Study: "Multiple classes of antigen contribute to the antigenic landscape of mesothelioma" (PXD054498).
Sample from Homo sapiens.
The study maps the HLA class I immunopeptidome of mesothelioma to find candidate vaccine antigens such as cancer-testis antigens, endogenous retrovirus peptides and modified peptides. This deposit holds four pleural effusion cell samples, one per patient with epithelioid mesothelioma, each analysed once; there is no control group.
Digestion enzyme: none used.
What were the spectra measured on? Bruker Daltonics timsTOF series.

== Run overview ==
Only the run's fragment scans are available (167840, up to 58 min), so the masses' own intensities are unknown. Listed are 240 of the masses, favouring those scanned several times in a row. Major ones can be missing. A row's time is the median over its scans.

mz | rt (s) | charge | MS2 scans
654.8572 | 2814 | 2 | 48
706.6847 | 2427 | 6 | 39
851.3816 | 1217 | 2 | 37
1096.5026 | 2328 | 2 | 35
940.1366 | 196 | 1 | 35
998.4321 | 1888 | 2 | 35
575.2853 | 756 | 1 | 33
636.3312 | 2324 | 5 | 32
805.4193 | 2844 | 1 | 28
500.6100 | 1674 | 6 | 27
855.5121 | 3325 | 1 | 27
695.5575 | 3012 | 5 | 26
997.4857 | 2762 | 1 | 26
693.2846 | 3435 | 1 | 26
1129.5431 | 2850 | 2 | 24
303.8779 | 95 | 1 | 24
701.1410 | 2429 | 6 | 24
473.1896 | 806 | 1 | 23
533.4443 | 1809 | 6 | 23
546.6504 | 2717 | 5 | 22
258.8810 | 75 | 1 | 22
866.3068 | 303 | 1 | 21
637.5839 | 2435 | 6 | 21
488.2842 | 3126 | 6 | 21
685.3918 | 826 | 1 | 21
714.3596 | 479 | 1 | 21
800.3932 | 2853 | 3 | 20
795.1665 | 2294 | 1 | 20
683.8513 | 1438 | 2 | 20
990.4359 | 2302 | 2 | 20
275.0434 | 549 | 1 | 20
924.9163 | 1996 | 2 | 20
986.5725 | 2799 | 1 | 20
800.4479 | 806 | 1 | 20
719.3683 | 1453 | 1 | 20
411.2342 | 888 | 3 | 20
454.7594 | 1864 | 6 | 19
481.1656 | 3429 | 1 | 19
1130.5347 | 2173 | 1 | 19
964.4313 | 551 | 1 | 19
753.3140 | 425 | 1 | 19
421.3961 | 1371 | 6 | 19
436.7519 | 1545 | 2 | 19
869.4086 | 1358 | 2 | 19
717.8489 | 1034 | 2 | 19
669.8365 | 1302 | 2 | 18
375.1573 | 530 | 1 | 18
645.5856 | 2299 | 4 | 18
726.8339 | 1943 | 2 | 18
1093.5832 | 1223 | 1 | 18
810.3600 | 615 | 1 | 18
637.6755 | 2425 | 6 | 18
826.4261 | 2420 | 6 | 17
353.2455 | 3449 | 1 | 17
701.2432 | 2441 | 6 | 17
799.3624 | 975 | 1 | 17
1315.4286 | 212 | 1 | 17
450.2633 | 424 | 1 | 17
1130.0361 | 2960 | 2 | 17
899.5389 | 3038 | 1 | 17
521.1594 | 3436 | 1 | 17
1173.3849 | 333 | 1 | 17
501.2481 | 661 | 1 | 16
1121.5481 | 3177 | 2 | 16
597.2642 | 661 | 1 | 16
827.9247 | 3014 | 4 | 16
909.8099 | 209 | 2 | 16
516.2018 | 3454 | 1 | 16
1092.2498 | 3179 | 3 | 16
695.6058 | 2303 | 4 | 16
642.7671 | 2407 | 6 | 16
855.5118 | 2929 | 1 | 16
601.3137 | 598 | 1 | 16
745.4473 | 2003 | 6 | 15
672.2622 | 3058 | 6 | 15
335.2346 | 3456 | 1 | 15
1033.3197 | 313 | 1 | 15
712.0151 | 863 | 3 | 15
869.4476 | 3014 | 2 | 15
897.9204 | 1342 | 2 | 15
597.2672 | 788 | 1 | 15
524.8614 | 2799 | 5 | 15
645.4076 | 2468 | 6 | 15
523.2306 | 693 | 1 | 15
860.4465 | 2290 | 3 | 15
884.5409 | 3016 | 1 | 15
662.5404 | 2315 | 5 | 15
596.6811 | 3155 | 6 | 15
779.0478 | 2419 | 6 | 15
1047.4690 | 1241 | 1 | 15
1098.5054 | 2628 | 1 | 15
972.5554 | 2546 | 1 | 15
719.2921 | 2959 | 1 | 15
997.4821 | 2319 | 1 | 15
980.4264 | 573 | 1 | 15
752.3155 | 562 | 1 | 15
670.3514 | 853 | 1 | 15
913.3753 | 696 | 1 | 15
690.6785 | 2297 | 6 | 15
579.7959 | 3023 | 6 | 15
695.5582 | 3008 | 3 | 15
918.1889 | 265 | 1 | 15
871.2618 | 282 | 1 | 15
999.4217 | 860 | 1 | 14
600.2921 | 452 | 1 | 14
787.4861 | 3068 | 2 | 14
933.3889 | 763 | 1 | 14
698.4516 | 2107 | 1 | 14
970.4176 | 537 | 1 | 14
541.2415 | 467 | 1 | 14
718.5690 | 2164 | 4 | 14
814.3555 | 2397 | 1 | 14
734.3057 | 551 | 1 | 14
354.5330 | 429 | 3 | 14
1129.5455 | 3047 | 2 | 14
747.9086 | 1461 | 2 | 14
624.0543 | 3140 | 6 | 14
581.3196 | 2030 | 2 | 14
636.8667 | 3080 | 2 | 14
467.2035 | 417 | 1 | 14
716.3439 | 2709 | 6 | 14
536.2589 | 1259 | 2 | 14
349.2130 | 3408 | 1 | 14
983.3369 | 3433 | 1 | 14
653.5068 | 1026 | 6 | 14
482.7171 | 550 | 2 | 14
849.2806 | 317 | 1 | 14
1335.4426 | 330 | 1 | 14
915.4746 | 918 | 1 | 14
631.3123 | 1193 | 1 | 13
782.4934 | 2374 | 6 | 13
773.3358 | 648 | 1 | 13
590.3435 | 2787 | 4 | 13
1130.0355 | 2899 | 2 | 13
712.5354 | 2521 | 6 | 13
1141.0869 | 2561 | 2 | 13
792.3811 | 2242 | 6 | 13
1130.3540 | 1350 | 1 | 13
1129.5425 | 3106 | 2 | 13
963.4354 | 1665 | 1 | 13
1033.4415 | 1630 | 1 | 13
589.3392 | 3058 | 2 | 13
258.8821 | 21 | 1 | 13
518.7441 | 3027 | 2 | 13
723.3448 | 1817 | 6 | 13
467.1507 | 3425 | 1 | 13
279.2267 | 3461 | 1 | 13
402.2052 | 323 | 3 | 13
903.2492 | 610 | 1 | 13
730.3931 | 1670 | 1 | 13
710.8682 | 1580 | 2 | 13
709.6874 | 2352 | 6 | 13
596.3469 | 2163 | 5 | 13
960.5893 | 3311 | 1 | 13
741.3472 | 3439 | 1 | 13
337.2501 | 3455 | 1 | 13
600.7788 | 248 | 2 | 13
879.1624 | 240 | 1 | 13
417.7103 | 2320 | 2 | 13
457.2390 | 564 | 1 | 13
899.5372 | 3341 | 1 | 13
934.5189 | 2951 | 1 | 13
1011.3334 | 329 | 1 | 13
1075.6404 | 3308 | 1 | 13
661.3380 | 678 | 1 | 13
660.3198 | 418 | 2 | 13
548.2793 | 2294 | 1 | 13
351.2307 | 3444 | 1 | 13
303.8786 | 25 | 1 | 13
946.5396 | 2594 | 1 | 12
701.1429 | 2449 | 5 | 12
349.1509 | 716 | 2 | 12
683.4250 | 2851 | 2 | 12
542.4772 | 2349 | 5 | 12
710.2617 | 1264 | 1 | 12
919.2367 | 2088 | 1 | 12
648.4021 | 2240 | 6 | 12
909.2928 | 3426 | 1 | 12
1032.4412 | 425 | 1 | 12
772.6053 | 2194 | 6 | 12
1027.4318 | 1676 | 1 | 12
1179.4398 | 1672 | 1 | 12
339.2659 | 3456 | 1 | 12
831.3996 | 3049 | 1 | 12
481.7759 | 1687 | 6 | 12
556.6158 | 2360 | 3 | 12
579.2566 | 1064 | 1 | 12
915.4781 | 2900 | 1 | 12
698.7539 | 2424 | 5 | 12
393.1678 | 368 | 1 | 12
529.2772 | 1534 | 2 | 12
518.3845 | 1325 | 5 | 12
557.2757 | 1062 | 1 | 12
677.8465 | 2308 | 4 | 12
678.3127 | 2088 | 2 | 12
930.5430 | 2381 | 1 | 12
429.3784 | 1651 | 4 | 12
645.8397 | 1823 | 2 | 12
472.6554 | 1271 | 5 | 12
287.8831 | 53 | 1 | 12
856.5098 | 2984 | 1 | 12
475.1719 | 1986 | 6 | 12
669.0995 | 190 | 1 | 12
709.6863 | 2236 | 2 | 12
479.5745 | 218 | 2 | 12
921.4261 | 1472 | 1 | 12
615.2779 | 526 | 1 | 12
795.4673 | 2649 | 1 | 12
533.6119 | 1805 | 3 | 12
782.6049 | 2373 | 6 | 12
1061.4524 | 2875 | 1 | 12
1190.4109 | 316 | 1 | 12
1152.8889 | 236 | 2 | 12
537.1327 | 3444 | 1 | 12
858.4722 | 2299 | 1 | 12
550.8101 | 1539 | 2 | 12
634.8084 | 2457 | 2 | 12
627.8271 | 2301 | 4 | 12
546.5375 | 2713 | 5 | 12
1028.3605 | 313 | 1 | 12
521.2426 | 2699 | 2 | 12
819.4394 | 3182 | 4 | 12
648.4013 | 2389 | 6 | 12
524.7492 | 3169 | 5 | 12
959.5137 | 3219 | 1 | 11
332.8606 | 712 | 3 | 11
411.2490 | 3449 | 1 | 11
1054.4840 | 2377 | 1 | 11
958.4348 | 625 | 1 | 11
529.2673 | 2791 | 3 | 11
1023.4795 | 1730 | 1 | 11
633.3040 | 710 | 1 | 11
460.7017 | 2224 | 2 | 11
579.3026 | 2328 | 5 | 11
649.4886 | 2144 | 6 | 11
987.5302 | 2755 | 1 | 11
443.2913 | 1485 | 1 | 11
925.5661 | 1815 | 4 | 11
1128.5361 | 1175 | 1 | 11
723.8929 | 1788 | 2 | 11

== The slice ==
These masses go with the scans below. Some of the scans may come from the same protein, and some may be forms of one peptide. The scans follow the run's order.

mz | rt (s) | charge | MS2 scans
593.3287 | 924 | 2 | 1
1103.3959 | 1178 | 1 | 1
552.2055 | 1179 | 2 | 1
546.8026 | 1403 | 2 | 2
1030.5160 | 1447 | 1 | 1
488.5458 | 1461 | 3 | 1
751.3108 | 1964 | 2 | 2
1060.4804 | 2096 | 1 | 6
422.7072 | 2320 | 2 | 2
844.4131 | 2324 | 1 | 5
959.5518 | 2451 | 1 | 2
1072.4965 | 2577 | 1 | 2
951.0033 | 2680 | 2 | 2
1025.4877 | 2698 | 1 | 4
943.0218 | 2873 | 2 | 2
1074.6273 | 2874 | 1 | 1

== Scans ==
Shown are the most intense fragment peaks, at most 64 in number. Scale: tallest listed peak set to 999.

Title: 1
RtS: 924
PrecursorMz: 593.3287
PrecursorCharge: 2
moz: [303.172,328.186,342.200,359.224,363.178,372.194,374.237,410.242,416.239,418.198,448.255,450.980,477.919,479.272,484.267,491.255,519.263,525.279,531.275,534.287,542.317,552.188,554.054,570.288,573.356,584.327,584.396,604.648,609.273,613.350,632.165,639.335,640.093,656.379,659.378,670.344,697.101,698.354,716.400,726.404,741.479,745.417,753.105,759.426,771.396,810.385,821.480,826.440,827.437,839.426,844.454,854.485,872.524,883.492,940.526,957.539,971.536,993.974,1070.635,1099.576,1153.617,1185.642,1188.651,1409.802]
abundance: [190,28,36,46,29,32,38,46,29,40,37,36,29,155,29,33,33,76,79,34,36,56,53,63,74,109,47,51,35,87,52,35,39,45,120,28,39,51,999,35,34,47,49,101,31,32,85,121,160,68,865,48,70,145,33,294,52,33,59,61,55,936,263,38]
Marked peaks:
303.172 → y2 +QR
418.198 → y3 +D
531.275 → y4 +L
659.378 → y5 +K
716.400 → y6 +G
844.454 → y7 +Q
957.539 → y8 +I
479.272 → y8 2+
1070.635 → y9 +I
342.200 → b3 +DII
328.186 → b6 2+ +QGK
883.492 → b8 +LD
826.440 → y7-H2O
827.437 → y7-NH3
940.526 → y8-NH3
584.327 → prec-H2O 2+
1185.642 → prec
Suggested sequence: DIIQGKLDQR 99%
Source protein: COP9 signalosome complex subunit 7b (COPS7B, Q9H9Q2)

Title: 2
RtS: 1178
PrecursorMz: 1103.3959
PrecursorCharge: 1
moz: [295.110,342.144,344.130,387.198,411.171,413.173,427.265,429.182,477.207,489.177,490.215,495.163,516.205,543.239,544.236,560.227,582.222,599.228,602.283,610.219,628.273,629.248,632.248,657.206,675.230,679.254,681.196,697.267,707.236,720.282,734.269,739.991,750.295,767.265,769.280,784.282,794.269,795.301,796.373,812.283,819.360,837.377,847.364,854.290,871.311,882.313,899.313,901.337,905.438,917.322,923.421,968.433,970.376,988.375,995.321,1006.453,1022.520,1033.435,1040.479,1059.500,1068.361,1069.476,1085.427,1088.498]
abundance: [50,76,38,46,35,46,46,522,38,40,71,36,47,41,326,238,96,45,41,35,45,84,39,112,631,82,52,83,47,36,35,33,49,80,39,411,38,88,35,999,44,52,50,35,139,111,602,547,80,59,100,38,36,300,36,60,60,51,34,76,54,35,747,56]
Marked peaks:
429.182 → y3 +HSW
560.227 → y4 +M
901.337 → y7 +PED
988.375 → y8 +S
675.230 → b6
812.283 → b7 +H
899.313 → b8 +S
411.171 → y3-H2O
970.376 → y8-H2O
657.206 → b6-H2O
794.269 → b7-H2O
784.282 → a7
871.311 → a8
610.219 → PEDMH internal
Suggested sequence: DSPEDMHSW 99%
Source protein: Pleckstrin homology domain-containing family A member 2 (PLEKHA2, Q9HB19)

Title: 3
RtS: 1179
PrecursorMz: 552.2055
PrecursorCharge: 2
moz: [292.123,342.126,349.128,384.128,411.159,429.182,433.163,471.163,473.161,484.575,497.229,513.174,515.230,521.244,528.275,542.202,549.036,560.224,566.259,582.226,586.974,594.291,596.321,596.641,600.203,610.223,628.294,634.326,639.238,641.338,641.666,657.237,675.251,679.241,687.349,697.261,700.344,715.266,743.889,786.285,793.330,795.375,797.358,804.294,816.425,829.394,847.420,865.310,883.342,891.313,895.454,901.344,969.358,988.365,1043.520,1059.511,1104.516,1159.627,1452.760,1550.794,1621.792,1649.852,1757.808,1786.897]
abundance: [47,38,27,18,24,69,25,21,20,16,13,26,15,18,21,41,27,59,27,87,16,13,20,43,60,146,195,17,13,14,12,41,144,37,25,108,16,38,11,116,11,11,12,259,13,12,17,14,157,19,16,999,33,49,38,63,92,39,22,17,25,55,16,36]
Same neutral mass as scan 2, in a different charge state and at about the same time. Recurring here: scan 2's y3, y4, y7 and y8.
Marked peaks:
292.123 → y2 +SW
429.182 → y3 +H
560.224 → y4 +M
675.251 → y5 +D
804.294 → y6 +E
901.344 → y7 +P
988.365 → y8 +S
542.202 → y4-H2O
786.285 → y6-H2O
883.342 → y7-H2O
411.159 → b4-H2O
657.237 → b6-H2O
342.126 → PED internal
384.128 → DMH internal
471.163 → DMHS internal
473.161 → PEDM internal
513.174 → EDMH internal
610.223 → PEDMH internal
697.261 → PEDMHS internal
Suggested sequence: DSPEDMHSW 99%
Source protein: Pleckstrin homology domain-containing family A member 2 (PLEKHA2, Q9HB19)

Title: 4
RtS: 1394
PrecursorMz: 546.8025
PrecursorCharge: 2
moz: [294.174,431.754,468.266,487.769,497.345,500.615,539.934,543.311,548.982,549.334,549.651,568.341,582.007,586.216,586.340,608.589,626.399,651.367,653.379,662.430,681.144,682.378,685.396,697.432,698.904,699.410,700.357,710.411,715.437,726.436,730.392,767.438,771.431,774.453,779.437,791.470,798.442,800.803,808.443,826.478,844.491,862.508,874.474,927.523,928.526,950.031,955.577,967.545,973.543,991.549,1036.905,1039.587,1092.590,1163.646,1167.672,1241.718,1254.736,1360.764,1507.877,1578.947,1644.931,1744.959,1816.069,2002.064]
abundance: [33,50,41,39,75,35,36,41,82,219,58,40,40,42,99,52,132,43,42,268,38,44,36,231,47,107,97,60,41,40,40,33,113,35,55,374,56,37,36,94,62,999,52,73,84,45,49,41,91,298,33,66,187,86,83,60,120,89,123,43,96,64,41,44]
Marked peaks:
662.430 → y5
791.470 → y6 +E
862.508 → y7 +A
431.754 → y7 2+
991.549 → y8 +E
700.357 → b6
927.523 → b8 +VK
844.491 → y7-H2O
973.543 → y8-H2O
487.769 → y8-NH3 2+
1092.590 → prec
497.345 → LRVK internal
928.526 → b8 isotope
Suggested sequence: TEAELRVKF 99%
Source protein: Conserved oligomeric Golgi complex subunit 8 (COG8, Q96MW5)

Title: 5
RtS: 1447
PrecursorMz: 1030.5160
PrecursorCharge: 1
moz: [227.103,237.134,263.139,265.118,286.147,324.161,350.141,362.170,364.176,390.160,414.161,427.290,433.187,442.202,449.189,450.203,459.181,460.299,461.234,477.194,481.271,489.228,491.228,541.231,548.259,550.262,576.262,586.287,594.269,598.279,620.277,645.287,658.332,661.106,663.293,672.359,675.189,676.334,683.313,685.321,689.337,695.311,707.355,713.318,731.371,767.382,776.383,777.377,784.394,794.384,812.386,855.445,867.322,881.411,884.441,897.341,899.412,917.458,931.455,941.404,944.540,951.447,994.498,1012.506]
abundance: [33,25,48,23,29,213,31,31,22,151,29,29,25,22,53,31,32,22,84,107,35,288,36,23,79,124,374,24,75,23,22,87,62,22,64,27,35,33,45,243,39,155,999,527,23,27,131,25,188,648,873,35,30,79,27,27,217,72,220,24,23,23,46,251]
Marked peaks:
481.271 → y4
707.355 → y6 +PE
794.384 → y7 +S
931.455 → y8 +H
237.134 → b2 +VH
324.161 → b3 +S
550.262 → b5 +PE
713.318 → b6 +Y
812.386 → b7 +V
899.412 → b8 +S
689.337 → y6-H2O
776.383 → y7-H2O
695.311 → b6-H2O
881.411 → b8-H2O
685.321 → a6
784.394 → a7
1012.506 → prec-H2O
227.103 → PE internal
263.139 → YV internal
390.160 → PEY internal
477.194 → SPEY internal
489.228 → PEYV internal
576.262 → PEYVS internal
777.377 → y7-H2O isotope
Suggested sequence: VHSPEYVSL 99%
Source protein: Polyamine deacetylase HDAC10 (HDAC10, Q969S8)

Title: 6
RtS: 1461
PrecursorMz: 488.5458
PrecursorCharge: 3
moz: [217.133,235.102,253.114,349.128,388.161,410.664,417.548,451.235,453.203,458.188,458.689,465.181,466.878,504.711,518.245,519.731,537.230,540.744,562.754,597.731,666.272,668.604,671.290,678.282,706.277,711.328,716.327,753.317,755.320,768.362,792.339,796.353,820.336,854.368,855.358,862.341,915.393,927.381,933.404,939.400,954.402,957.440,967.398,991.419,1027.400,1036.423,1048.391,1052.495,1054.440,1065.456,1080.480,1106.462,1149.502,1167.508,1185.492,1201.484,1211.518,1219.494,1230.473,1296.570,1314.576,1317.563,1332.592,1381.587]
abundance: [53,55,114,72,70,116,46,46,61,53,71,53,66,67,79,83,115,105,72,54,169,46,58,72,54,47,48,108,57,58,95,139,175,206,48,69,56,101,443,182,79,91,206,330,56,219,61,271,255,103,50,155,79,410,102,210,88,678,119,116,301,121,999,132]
Marked peaks:
253.114 → y2 +SF
537.230 → y4 +HF
666.272 → y5 +E
753.317 → y6 +S
854.368 → y7 +T
991.419 → y8 +H
1219.494 → y10 +NN
1332.592 → y11 +L
711.328 → b6
927.381 → b8 +SE
1211.518 → b10 +HF
235.102 → y2-H2O
1201.484 → y10-H2O
1314.576 → y11-H2O
597.731 → b10-NH3 2+
217.133 → a2
855.358 → y7 isotope
Suggested sequence: MLNNHTSEHFSF 99%
Source protein: Exportin-7 (XPO7, Q9UIA9)

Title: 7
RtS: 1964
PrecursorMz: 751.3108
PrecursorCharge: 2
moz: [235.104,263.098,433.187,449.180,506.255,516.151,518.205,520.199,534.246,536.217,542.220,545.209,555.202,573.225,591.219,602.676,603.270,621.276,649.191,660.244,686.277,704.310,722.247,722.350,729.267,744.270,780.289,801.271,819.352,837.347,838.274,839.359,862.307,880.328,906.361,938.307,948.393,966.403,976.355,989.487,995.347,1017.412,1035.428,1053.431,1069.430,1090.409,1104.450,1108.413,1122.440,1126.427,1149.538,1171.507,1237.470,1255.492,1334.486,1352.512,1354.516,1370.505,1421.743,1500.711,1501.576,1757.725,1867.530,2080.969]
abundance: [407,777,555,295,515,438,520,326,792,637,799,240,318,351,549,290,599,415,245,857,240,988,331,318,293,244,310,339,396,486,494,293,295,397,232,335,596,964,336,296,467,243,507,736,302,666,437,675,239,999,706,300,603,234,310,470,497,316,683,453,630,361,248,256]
Marked peaks:
449.180 → y4
536.217 → y5 +S
780.289 → y7 +DE
1069.430 → y10 +TST
1126.427 → y11 +G
263.098 → b2 +DF
534.246 → b5 +IGT
621.276 → b6 +S
722.350 → b7 +T
837.347 → b8 +D
966.403 → b9 +E
1053.431 → b10 +S
1255.492 → b12 +SD
1370.505 → b13 +D
518.205 → y5-H2O
1108.413 → y11-H2O
603.270 → b6-H2O
704.310 → b7-H2O
819.352 → b8-H2O
948.393 → b9-H2O
1035.428 → b10-H2O
1122.440 → b11-H2O
1237.470 → b12-H2O
1352.512 → b13-H2O
235.104 → a2
506.255 → a5
Suggested sequence: DFIGTSTDESSDDL 99%
Source protein: Exportin-7 (XPO7, Q9UIA9)

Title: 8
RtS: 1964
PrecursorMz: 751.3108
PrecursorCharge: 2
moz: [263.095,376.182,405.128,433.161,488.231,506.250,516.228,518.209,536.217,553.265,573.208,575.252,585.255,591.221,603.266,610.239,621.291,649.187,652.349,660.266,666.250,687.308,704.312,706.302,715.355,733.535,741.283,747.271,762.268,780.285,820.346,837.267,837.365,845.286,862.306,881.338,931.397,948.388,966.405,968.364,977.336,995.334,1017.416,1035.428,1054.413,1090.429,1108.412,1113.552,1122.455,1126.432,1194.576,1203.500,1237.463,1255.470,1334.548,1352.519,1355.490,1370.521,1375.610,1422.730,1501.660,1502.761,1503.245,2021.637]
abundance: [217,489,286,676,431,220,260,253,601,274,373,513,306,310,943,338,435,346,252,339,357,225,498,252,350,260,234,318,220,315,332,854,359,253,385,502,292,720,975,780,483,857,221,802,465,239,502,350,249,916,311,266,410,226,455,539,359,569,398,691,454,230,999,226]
Same precursor as scan 7 and at about the same time. Shared peaks include scan 7's b6, b8, b9, b12, b13, y5, y7 and y11.
Marked peaks:
536.217 → y5
780.285 → y7 +DE
881.338 → y8 +T
968.364 → y9 +S
1126.432 → y11 +GT
263.095 → b2 +DF
376.182 → b3 +I
621.291 → b6 +GTS
837.365 → b8 +TD
966.405 → b9 +E
1255.470 → b12 +SSD
1370.521 → b13 +D
518.209 → y5-H2O
762.268 → y7-H2O
1108.412 → y11-H2O
516.228 → b5-H2O
603.266 → b6-H2O
704.312 → b7-H2O
948.388 → b9-H2O
1035.428 → b10-H2O
1122.455 → b11-H2O
1237.463 → b12-H2O
1352.519 → b13-H2O
405.128 → SSDD internal
433.161 → STDE internal
Suggested sequence: DFIGTSTDESSDDL 99%
Source protein: Exportin-7 (XPO7, Q9UIA9)

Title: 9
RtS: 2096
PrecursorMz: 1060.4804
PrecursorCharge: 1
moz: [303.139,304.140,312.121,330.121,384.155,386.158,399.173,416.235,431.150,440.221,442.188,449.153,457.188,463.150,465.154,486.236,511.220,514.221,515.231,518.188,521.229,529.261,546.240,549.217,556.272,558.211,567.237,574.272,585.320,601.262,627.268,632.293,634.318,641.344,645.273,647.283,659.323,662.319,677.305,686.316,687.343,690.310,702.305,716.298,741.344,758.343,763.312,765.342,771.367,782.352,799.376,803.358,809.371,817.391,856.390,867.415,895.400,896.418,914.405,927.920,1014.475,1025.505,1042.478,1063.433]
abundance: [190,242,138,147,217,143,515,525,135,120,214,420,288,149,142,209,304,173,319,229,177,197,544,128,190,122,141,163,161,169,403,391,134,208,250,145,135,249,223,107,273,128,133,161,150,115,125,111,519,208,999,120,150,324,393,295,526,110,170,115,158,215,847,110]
Marked peaks:
399.173 → y3 +HGW
546.240 → y4 +F
659.323 → y5 +I
817.391 → y7 +SA
515.231 → b5
662.319 → b6 +F
799.376 → b7 +H
856.390 → b8 +G
384.155 → b4-H2O
645.273 → b6-NH3
782.352 → b7-NH3
634.318 → a6
771.367 → a7
1042.478 → prec-H2O
Suggested sequence: NESAIFHGW 99%
Source protein: Conserved oligomeric Golgi complex subunit 8 (COG8, Q96MW5)

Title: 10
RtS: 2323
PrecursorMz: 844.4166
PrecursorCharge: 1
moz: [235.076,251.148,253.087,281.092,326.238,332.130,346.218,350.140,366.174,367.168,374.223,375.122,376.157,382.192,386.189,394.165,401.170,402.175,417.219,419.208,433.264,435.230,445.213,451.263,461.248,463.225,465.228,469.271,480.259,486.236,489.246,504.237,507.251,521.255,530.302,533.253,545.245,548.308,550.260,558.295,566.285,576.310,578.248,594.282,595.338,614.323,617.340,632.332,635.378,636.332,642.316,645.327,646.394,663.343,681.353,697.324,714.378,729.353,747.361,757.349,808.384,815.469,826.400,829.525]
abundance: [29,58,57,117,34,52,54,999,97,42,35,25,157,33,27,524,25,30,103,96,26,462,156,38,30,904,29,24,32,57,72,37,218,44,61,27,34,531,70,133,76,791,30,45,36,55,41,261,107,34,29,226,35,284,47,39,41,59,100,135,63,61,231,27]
Marked peaks:
382.192 → y3 +LSY
632.332 → y5 +HL
747.361 → y6 +D
350.140 → b3 +PDH
463.225 → b4 +L
576.310 → b5 +L
663.343 → b6 +S
614.323 → y5-H2O
729.353 → y6-H2O
445.213 → b4-H2O
558.295 → b5-H2O
645.327 → b6-H2O
435.230 → a4
548.308 → a5
826.400 → prec-H2O
251.148 → HL internal
253.087 → DH internal
366.174 → DHL internal
451.263 → HLLS internal
Suggested sequence: PDHLLSY 90%

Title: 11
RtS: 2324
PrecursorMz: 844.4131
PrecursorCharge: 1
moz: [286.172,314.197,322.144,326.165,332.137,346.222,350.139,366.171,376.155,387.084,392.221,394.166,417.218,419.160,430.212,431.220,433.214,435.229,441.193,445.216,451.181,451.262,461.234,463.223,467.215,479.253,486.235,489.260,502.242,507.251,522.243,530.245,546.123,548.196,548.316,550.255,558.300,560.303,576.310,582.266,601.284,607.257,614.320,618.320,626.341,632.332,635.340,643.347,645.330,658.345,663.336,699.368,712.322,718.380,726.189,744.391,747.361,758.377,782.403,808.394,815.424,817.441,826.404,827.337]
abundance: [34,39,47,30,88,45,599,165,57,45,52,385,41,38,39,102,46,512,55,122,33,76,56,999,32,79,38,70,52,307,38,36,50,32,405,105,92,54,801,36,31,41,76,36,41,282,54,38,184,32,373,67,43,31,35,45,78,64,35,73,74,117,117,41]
The same precursor as scan 10 and at about the same time. Shared peaks include that scan's b3, b4, b5, b6, y5 and y6.
Marked peaks:
632.332 → y5
747.361 → y6 +D
350.139 → b3 +PDH
463.223 → b4 +L
576.310 → b5 +L
663.336 → b6 +S
614.320 → y5-H2O
445.216 → b4-H2O
558.300 → b5-H2O
645.330 → b6-H2O
322.144 → a3
435.229 → a4
548.316 → a5
635.340 → a6
826.404 → prec-H2O
366.171 → DHL internal
451.262 → HLLS internal
479.253 → DHLL internal
Suggested sequence: PDHLLSY 90%

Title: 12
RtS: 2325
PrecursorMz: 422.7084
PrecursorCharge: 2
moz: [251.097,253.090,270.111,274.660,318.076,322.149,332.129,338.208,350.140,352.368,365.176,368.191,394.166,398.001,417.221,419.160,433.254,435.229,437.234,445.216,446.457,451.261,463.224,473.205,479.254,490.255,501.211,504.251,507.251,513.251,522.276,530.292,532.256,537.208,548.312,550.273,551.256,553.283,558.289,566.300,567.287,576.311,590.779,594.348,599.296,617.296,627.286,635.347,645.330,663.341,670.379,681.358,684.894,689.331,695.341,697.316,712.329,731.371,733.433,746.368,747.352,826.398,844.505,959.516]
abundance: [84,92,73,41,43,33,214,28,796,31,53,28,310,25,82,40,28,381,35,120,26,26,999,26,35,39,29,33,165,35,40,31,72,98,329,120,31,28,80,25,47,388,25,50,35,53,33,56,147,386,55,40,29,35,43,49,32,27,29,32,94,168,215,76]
Marked peaks:
463.224 → y4
747.352 → y7 +NGL
479.254 → b5
576.311 → b6 +P
663.341 → b7 +S
251.097 → y2-H2O
445.216 → y4-H2O
365.176 → b4-NH3
558.289 → b6-H2O
645.330 → b7-H2O
451.261 → a5
548.312 → a6
635.347 → a7
Suggested sequence: PNGLPPSY 98%
Source protein: Collagen alpha-1(XII) chain (COL12A1, Q99715)

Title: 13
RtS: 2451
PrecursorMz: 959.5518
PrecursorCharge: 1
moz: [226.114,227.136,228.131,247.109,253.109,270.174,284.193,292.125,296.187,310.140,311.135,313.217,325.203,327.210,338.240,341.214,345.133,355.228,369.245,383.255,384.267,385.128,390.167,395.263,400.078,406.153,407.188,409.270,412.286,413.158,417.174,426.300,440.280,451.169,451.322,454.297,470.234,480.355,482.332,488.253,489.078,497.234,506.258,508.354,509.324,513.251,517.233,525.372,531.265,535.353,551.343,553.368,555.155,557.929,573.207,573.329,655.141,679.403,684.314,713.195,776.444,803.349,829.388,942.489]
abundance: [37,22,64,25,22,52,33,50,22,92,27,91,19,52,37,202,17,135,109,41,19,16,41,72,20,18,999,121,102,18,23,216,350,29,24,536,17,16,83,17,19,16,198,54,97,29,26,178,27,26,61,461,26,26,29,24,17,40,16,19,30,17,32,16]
Marked peaks:
310.140 → y2 +QY
407.188 → y3 +P
506.258 → y4 +V
284.193 → b3 +IAV
341.214 → b4 +G
454.297 → b5 +L
553.368 → b6 +V
292.125 → y2-H2O
535.353 → b6-H2O
313.217 → a4
426.300 → a5
525.372 → a6
226.114 → PQ internal
228.131 → AVG internal
270.174 → VGL internal
369.245 → VGLV internal
Suggested sequence: IAVGLVPQY 45% or INLLVPSGF 45%
Source protein: SPRY domain-containing protein 3 (SPRYD3, Q8NCJ5), if the peptide is right

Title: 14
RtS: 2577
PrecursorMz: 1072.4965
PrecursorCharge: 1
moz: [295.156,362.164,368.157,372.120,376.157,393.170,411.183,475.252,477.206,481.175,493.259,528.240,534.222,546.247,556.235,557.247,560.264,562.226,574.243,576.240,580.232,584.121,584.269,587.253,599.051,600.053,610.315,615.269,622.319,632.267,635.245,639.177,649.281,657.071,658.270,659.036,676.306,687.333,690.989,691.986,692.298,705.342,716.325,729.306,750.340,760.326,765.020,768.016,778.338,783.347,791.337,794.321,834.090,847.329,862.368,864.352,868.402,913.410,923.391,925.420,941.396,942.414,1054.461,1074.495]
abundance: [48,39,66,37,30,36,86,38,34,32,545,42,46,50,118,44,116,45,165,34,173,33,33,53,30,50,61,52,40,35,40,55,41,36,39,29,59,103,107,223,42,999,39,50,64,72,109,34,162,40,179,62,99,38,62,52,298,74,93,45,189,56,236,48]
Marked peaks:
295.156 → y2 +YL
493.259 → y4 +PT
705.342 → y6 +PD
868.402 → y7 +Y
925.420 → y8 +G
368.157 → b3 +FGY
580.232 → b5 +PD
778.338 → b7 +PT
941.396 → b8 +Y
475.252 → y4-H2O
687.333 → y6-H2O
562.226 → b5-H2O
760.326 → b7-H2O
923.391 → b8-H2O
750.340 → a7
913.410 → a8
1054.461 → prec-H2O
362.164 → PTY internal
411.183 → PDPT internal
574.243 → PDPTY internal
942.414 → b8 isotope
Suggested sequence: FGYPDPTYL 98%
Source protein: Probable E3 ubiquitin-protein ligase DTX3 (DTX3, Q8N9I9)

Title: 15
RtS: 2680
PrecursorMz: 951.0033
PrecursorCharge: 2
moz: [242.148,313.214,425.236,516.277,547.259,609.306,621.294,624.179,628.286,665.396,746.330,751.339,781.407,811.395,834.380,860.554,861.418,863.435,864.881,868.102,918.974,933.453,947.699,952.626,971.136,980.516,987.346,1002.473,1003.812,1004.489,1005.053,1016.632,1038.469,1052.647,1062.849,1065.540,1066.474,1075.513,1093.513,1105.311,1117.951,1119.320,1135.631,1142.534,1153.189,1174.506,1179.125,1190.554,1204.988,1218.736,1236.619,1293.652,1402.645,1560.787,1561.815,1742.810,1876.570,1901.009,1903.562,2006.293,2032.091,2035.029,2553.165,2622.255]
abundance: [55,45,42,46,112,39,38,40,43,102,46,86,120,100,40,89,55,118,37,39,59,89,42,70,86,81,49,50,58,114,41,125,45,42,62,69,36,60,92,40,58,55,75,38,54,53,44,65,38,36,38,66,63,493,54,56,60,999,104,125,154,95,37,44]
Marked peaks:
811.395 → y6
1236.619 → y10
1293.652 → y11 +G
1560.787 → y14 +PGI
242.148 → b3 +IGA
665.396 → b8
1218.736 → b13
1901.009 → prec
1561.815 → y14 isotope
Suggested sequence: IGAVPGIGPSLQKPFQEY 90%
Source protein: Vacuole membrane protein 1 (VMP1, Q96GC9)

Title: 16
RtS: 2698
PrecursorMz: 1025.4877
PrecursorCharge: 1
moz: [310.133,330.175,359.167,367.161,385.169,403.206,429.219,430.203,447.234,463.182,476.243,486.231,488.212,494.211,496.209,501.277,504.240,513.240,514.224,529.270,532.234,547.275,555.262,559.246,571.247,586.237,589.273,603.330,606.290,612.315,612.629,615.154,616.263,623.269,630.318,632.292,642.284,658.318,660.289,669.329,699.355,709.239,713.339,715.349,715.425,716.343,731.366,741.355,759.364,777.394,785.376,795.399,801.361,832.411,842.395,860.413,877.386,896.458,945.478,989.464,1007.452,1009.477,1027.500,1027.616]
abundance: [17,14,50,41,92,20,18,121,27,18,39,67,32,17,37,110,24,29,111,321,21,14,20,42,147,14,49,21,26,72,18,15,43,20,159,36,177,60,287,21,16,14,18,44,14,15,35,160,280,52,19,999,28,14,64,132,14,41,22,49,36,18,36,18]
Marked peaks:
795.399 → y8
896.458 → y9 +T
385.169 → b4
532.234 → b5 +F
589.273 → b6 +G
660.289 → b7 +A
759.364 → b8 +V
860.413 → b9 +T
476.243 → y5-H2O
777.394 → y8-H2O
514.224 → b5-H2O
571.247 → b6-H2O
642.284 → b7-H2O
741.355 → b8-H2O
842.395 → b9-H2O
504.240 → a5
632.292 → a7
731.366 → a8
832.411 → a9
1007.452 → prec-H2O
359.167 → PGFG internal
430.203 → PGFGA internal
529.270 → PGFGAV internal
Suggested sequence: ETPGFGAVTF 99%
Source protein: Zinc finger protein 589 (ZNF589, Q86UQ0)

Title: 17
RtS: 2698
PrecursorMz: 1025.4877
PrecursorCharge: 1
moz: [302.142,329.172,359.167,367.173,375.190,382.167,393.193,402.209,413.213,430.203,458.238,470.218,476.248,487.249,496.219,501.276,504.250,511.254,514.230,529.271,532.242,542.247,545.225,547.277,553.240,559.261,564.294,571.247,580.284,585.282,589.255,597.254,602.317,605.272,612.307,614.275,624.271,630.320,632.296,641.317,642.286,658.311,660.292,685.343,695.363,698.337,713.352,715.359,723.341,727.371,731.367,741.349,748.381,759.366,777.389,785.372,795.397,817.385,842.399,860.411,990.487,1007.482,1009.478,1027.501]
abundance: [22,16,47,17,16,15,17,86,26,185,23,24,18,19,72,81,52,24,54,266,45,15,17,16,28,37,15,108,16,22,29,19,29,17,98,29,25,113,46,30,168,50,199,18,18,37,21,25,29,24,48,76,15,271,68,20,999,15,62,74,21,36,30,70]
The same precursor as scan 16 and at about the same time. The peaks in common include that scan's b5, b7, b8, b9 and y8.
Marked peaks:
641.317 → y6
698.337 → y7 +G
795.397 → y8 +P
532.242 → b5
589.255 → b6 +G
660.292 → b7 +A
759.366 → b8 +V
860.411 → b9 +T
476.248 → y5-H2O
777.389 → y8-H2O
514.230 → b5-H2O
571.247 → b6-H2O
642.286 → b7-H2O
741.349 → b8-H2O
842.399 → b9-H2O
632.296 → a7
731.367 → a8
1007.482 → prec-H2O
302.142 → PGF internal
359.167 → PGFG internal
430.203 → PGFGA internal
529.271 → PGFGAV internal
Suggested sequence: ETPGFGAVTF 99%
Source protein: Zinc finger protein 589 (ZNF589, Q86UQ0)

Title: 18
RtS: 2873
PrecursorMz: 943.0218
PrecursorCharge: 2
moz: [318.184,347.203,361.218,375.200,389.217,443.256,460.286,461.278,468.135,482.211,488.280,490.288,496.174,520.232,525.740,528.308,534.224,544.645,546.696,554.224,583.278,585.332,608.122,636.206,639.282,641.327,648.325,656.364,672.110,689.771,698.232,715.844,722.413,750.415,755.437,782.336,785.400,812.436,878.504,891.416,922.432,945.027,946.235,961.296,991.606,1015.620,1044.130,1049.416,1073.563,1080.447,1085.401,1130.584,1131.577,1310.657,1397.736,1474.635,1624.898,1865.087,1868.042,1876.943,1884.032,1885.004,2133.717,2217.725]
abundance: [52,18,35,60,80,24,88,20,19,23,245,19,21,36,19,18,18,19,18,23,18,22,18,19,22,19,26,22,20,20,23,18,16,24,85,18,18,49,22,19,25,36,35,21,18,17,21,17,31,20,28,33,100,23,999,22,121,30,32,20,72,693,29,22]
Marked peaks:
520.232 → y4
648.325 → y5 +K
1073.563 → y9
1130.584 → y10 +G
1397.736 → y13 +PGI
1624.898 → y16 +GAV
318.184 → b3 +FIG
389.217 → b4 +A
488.280 → b5 +V
585.332 → b6 +P
755.437 → b8 +GI
812.436 → b9 +G
361.218 → a4
460.286 → a5
1885.004 → prec
Suggested sequence: FIGAVPGIGPSLQKPFQE 90%
Source protein: Vacuole membrane protein 1 (VMP1, Q96GC9)

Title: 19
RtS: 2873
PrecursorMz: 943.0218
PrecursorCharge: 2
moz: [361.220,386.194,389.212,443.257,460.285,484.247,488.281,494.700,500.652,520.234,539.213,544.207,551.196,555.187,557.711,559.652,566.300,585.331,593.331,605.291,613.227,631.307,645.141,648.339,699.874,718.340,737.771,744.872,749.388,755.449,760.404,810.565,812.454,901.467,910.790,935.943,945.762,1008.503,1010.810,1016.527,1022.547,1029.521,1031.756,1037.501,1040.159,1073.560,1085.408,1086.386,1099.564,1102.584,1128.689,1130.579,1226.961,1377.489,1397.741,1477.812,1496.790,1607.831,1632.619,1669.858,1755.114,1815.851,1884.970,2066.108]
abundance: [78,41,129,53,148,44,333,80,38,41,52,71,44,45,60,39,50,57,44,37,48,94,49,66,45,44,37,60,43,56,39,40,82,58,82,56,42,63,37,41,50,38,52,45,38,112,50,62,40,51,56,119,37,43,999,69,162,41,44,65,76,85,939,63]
Same precursor as scan 18 and at about the same time. Shared peaks include scan 18's b6, b8, b9, y4, y5, y9, y10 and y13.
Marked peaks:
520.234 → y4
648.339 → y5 +K
1073.560 → y9
1130.579 → y10 +G
1397.741 → y13 +PGI
1496.790 → y14 +V
389.212 → b4
488.281 → b5 +V
585.331 → b6 +P
755.449 → b8 +GI
812.454 → b9 +G
631.307 → y5-NH3
1607.831 → y16-NH3
361.220 → a4
460.285 → a5
Suggested sequence: FIGAVPGIGPSLQKPFQE 90%
Source protein: Vacuole membrane protein 1 (VMP1, Q96GC9)

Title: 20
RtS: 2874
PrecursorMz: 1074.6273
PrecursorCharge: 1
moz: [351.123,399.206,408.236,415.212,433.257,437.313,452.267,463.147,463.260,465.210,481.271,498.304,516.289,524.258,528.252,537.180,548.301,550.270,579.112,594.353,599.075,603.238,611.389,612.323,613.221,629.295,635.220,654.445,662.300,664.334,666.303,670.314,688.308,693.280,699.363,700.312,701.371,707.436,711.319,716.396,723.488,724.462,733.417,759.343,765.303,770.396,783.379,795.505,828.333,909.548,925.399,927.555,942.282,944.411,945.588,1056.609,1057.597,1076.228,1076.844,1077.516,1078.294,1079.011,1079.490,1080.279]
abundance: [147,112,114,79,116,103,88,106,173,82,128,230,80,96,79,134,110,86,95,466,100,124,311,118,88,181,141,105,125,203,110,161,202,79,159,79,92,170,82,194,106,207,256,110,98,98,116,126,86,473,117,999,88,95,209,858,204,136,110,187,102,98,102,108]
Marked peaks:
733.417 → y6
945.588 → y8 +VI
498.304 → b4
611.389 → b5 +L
724.462 → b6 +I
795.505 → b7 +A
909.548 → b8 +N
716.396 → y6-NH3
481.271 → b4-NH3
594.353 → b5-NH3
707.436 → b6-NH3
1056.609 → prec-H2O
1057.597 → prec-NH3
Suggested sequence: EVIRLIANF 99%
Source protein: Exportin-7 (XPO7, Q9UIA9) (or a close relative)

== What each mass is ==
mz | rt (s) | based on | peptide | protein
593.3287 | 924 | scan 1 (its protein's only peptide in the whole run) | DIIQGKLDQR | COPS7B (rests on one peptide)
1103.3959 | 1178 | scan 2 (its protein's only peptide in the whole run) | DSPEDMHSW | PLEKHA2 (rests on one peptide)
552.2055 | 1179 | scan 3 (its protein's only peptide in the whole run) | DSPEDMHSW | PLEKHA2 (rests on one peptide)
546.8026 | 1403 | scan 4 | TEAELRVKF | COG8
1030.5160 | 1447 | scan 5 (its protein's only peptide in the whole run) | VHSPEYVSL | HDAC10 (rests on one peptide)
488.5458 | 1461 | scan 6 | MLNNHTSEHFSF | XPO7
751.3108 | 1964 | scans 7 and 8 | DFIGTSTDESSDDL | XPO7
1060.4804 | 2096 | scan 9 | NESAIFHGW | COG8
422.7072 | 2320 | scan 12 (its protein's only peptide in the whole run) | PNGLPPSY | COL12A1 (rests on one peptide)
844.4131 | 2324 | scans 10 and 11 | PDHLLSY | -
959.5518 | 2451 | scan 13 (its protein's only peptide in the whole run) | IAVGLVPQY (only a guess) | SPRYD3, if the peptide is right (rests on one peptide)
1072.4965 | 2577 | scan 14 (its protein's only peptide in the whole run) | FGYPDPTYL | DTX3 (rests on one peptide)
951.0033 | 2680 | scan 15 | IGAVPGIGPSLQKPFQEY | VMP1
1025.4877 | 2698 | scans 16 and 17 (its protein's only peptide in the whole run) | ETPGFGAVTF | ZNF589 (rests on one peptide)
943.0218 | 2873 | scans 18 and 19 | FIGAVPGIGPSLQKPFQE | VMP1
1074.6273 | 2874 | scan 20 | EVIRLIANF | XPO7 (or a close relative)

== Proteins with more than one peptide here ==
- Scans 4 and 9: 2 peptides of Conserved oligomeric Golgi complex subunit 8 (COG8, Q96MW5). These scans cover residues 239-247 and 310-318 of its 612 residues.
- Scans 6, 7, 8 and 20: 3 peptides of Exportin-7 (XPO7, Q9UIA9). These scans cover residues 230-243, 354-362 and 639-650 of its 1087 residues. 1 of the peptides could also come from a close relative.
- Scans 15, 18 and 19: 2 peptides of Vacuole membrane protein 1 (VMP1, Q96GC9). These scans cover residues 323-341 of its 406 residues.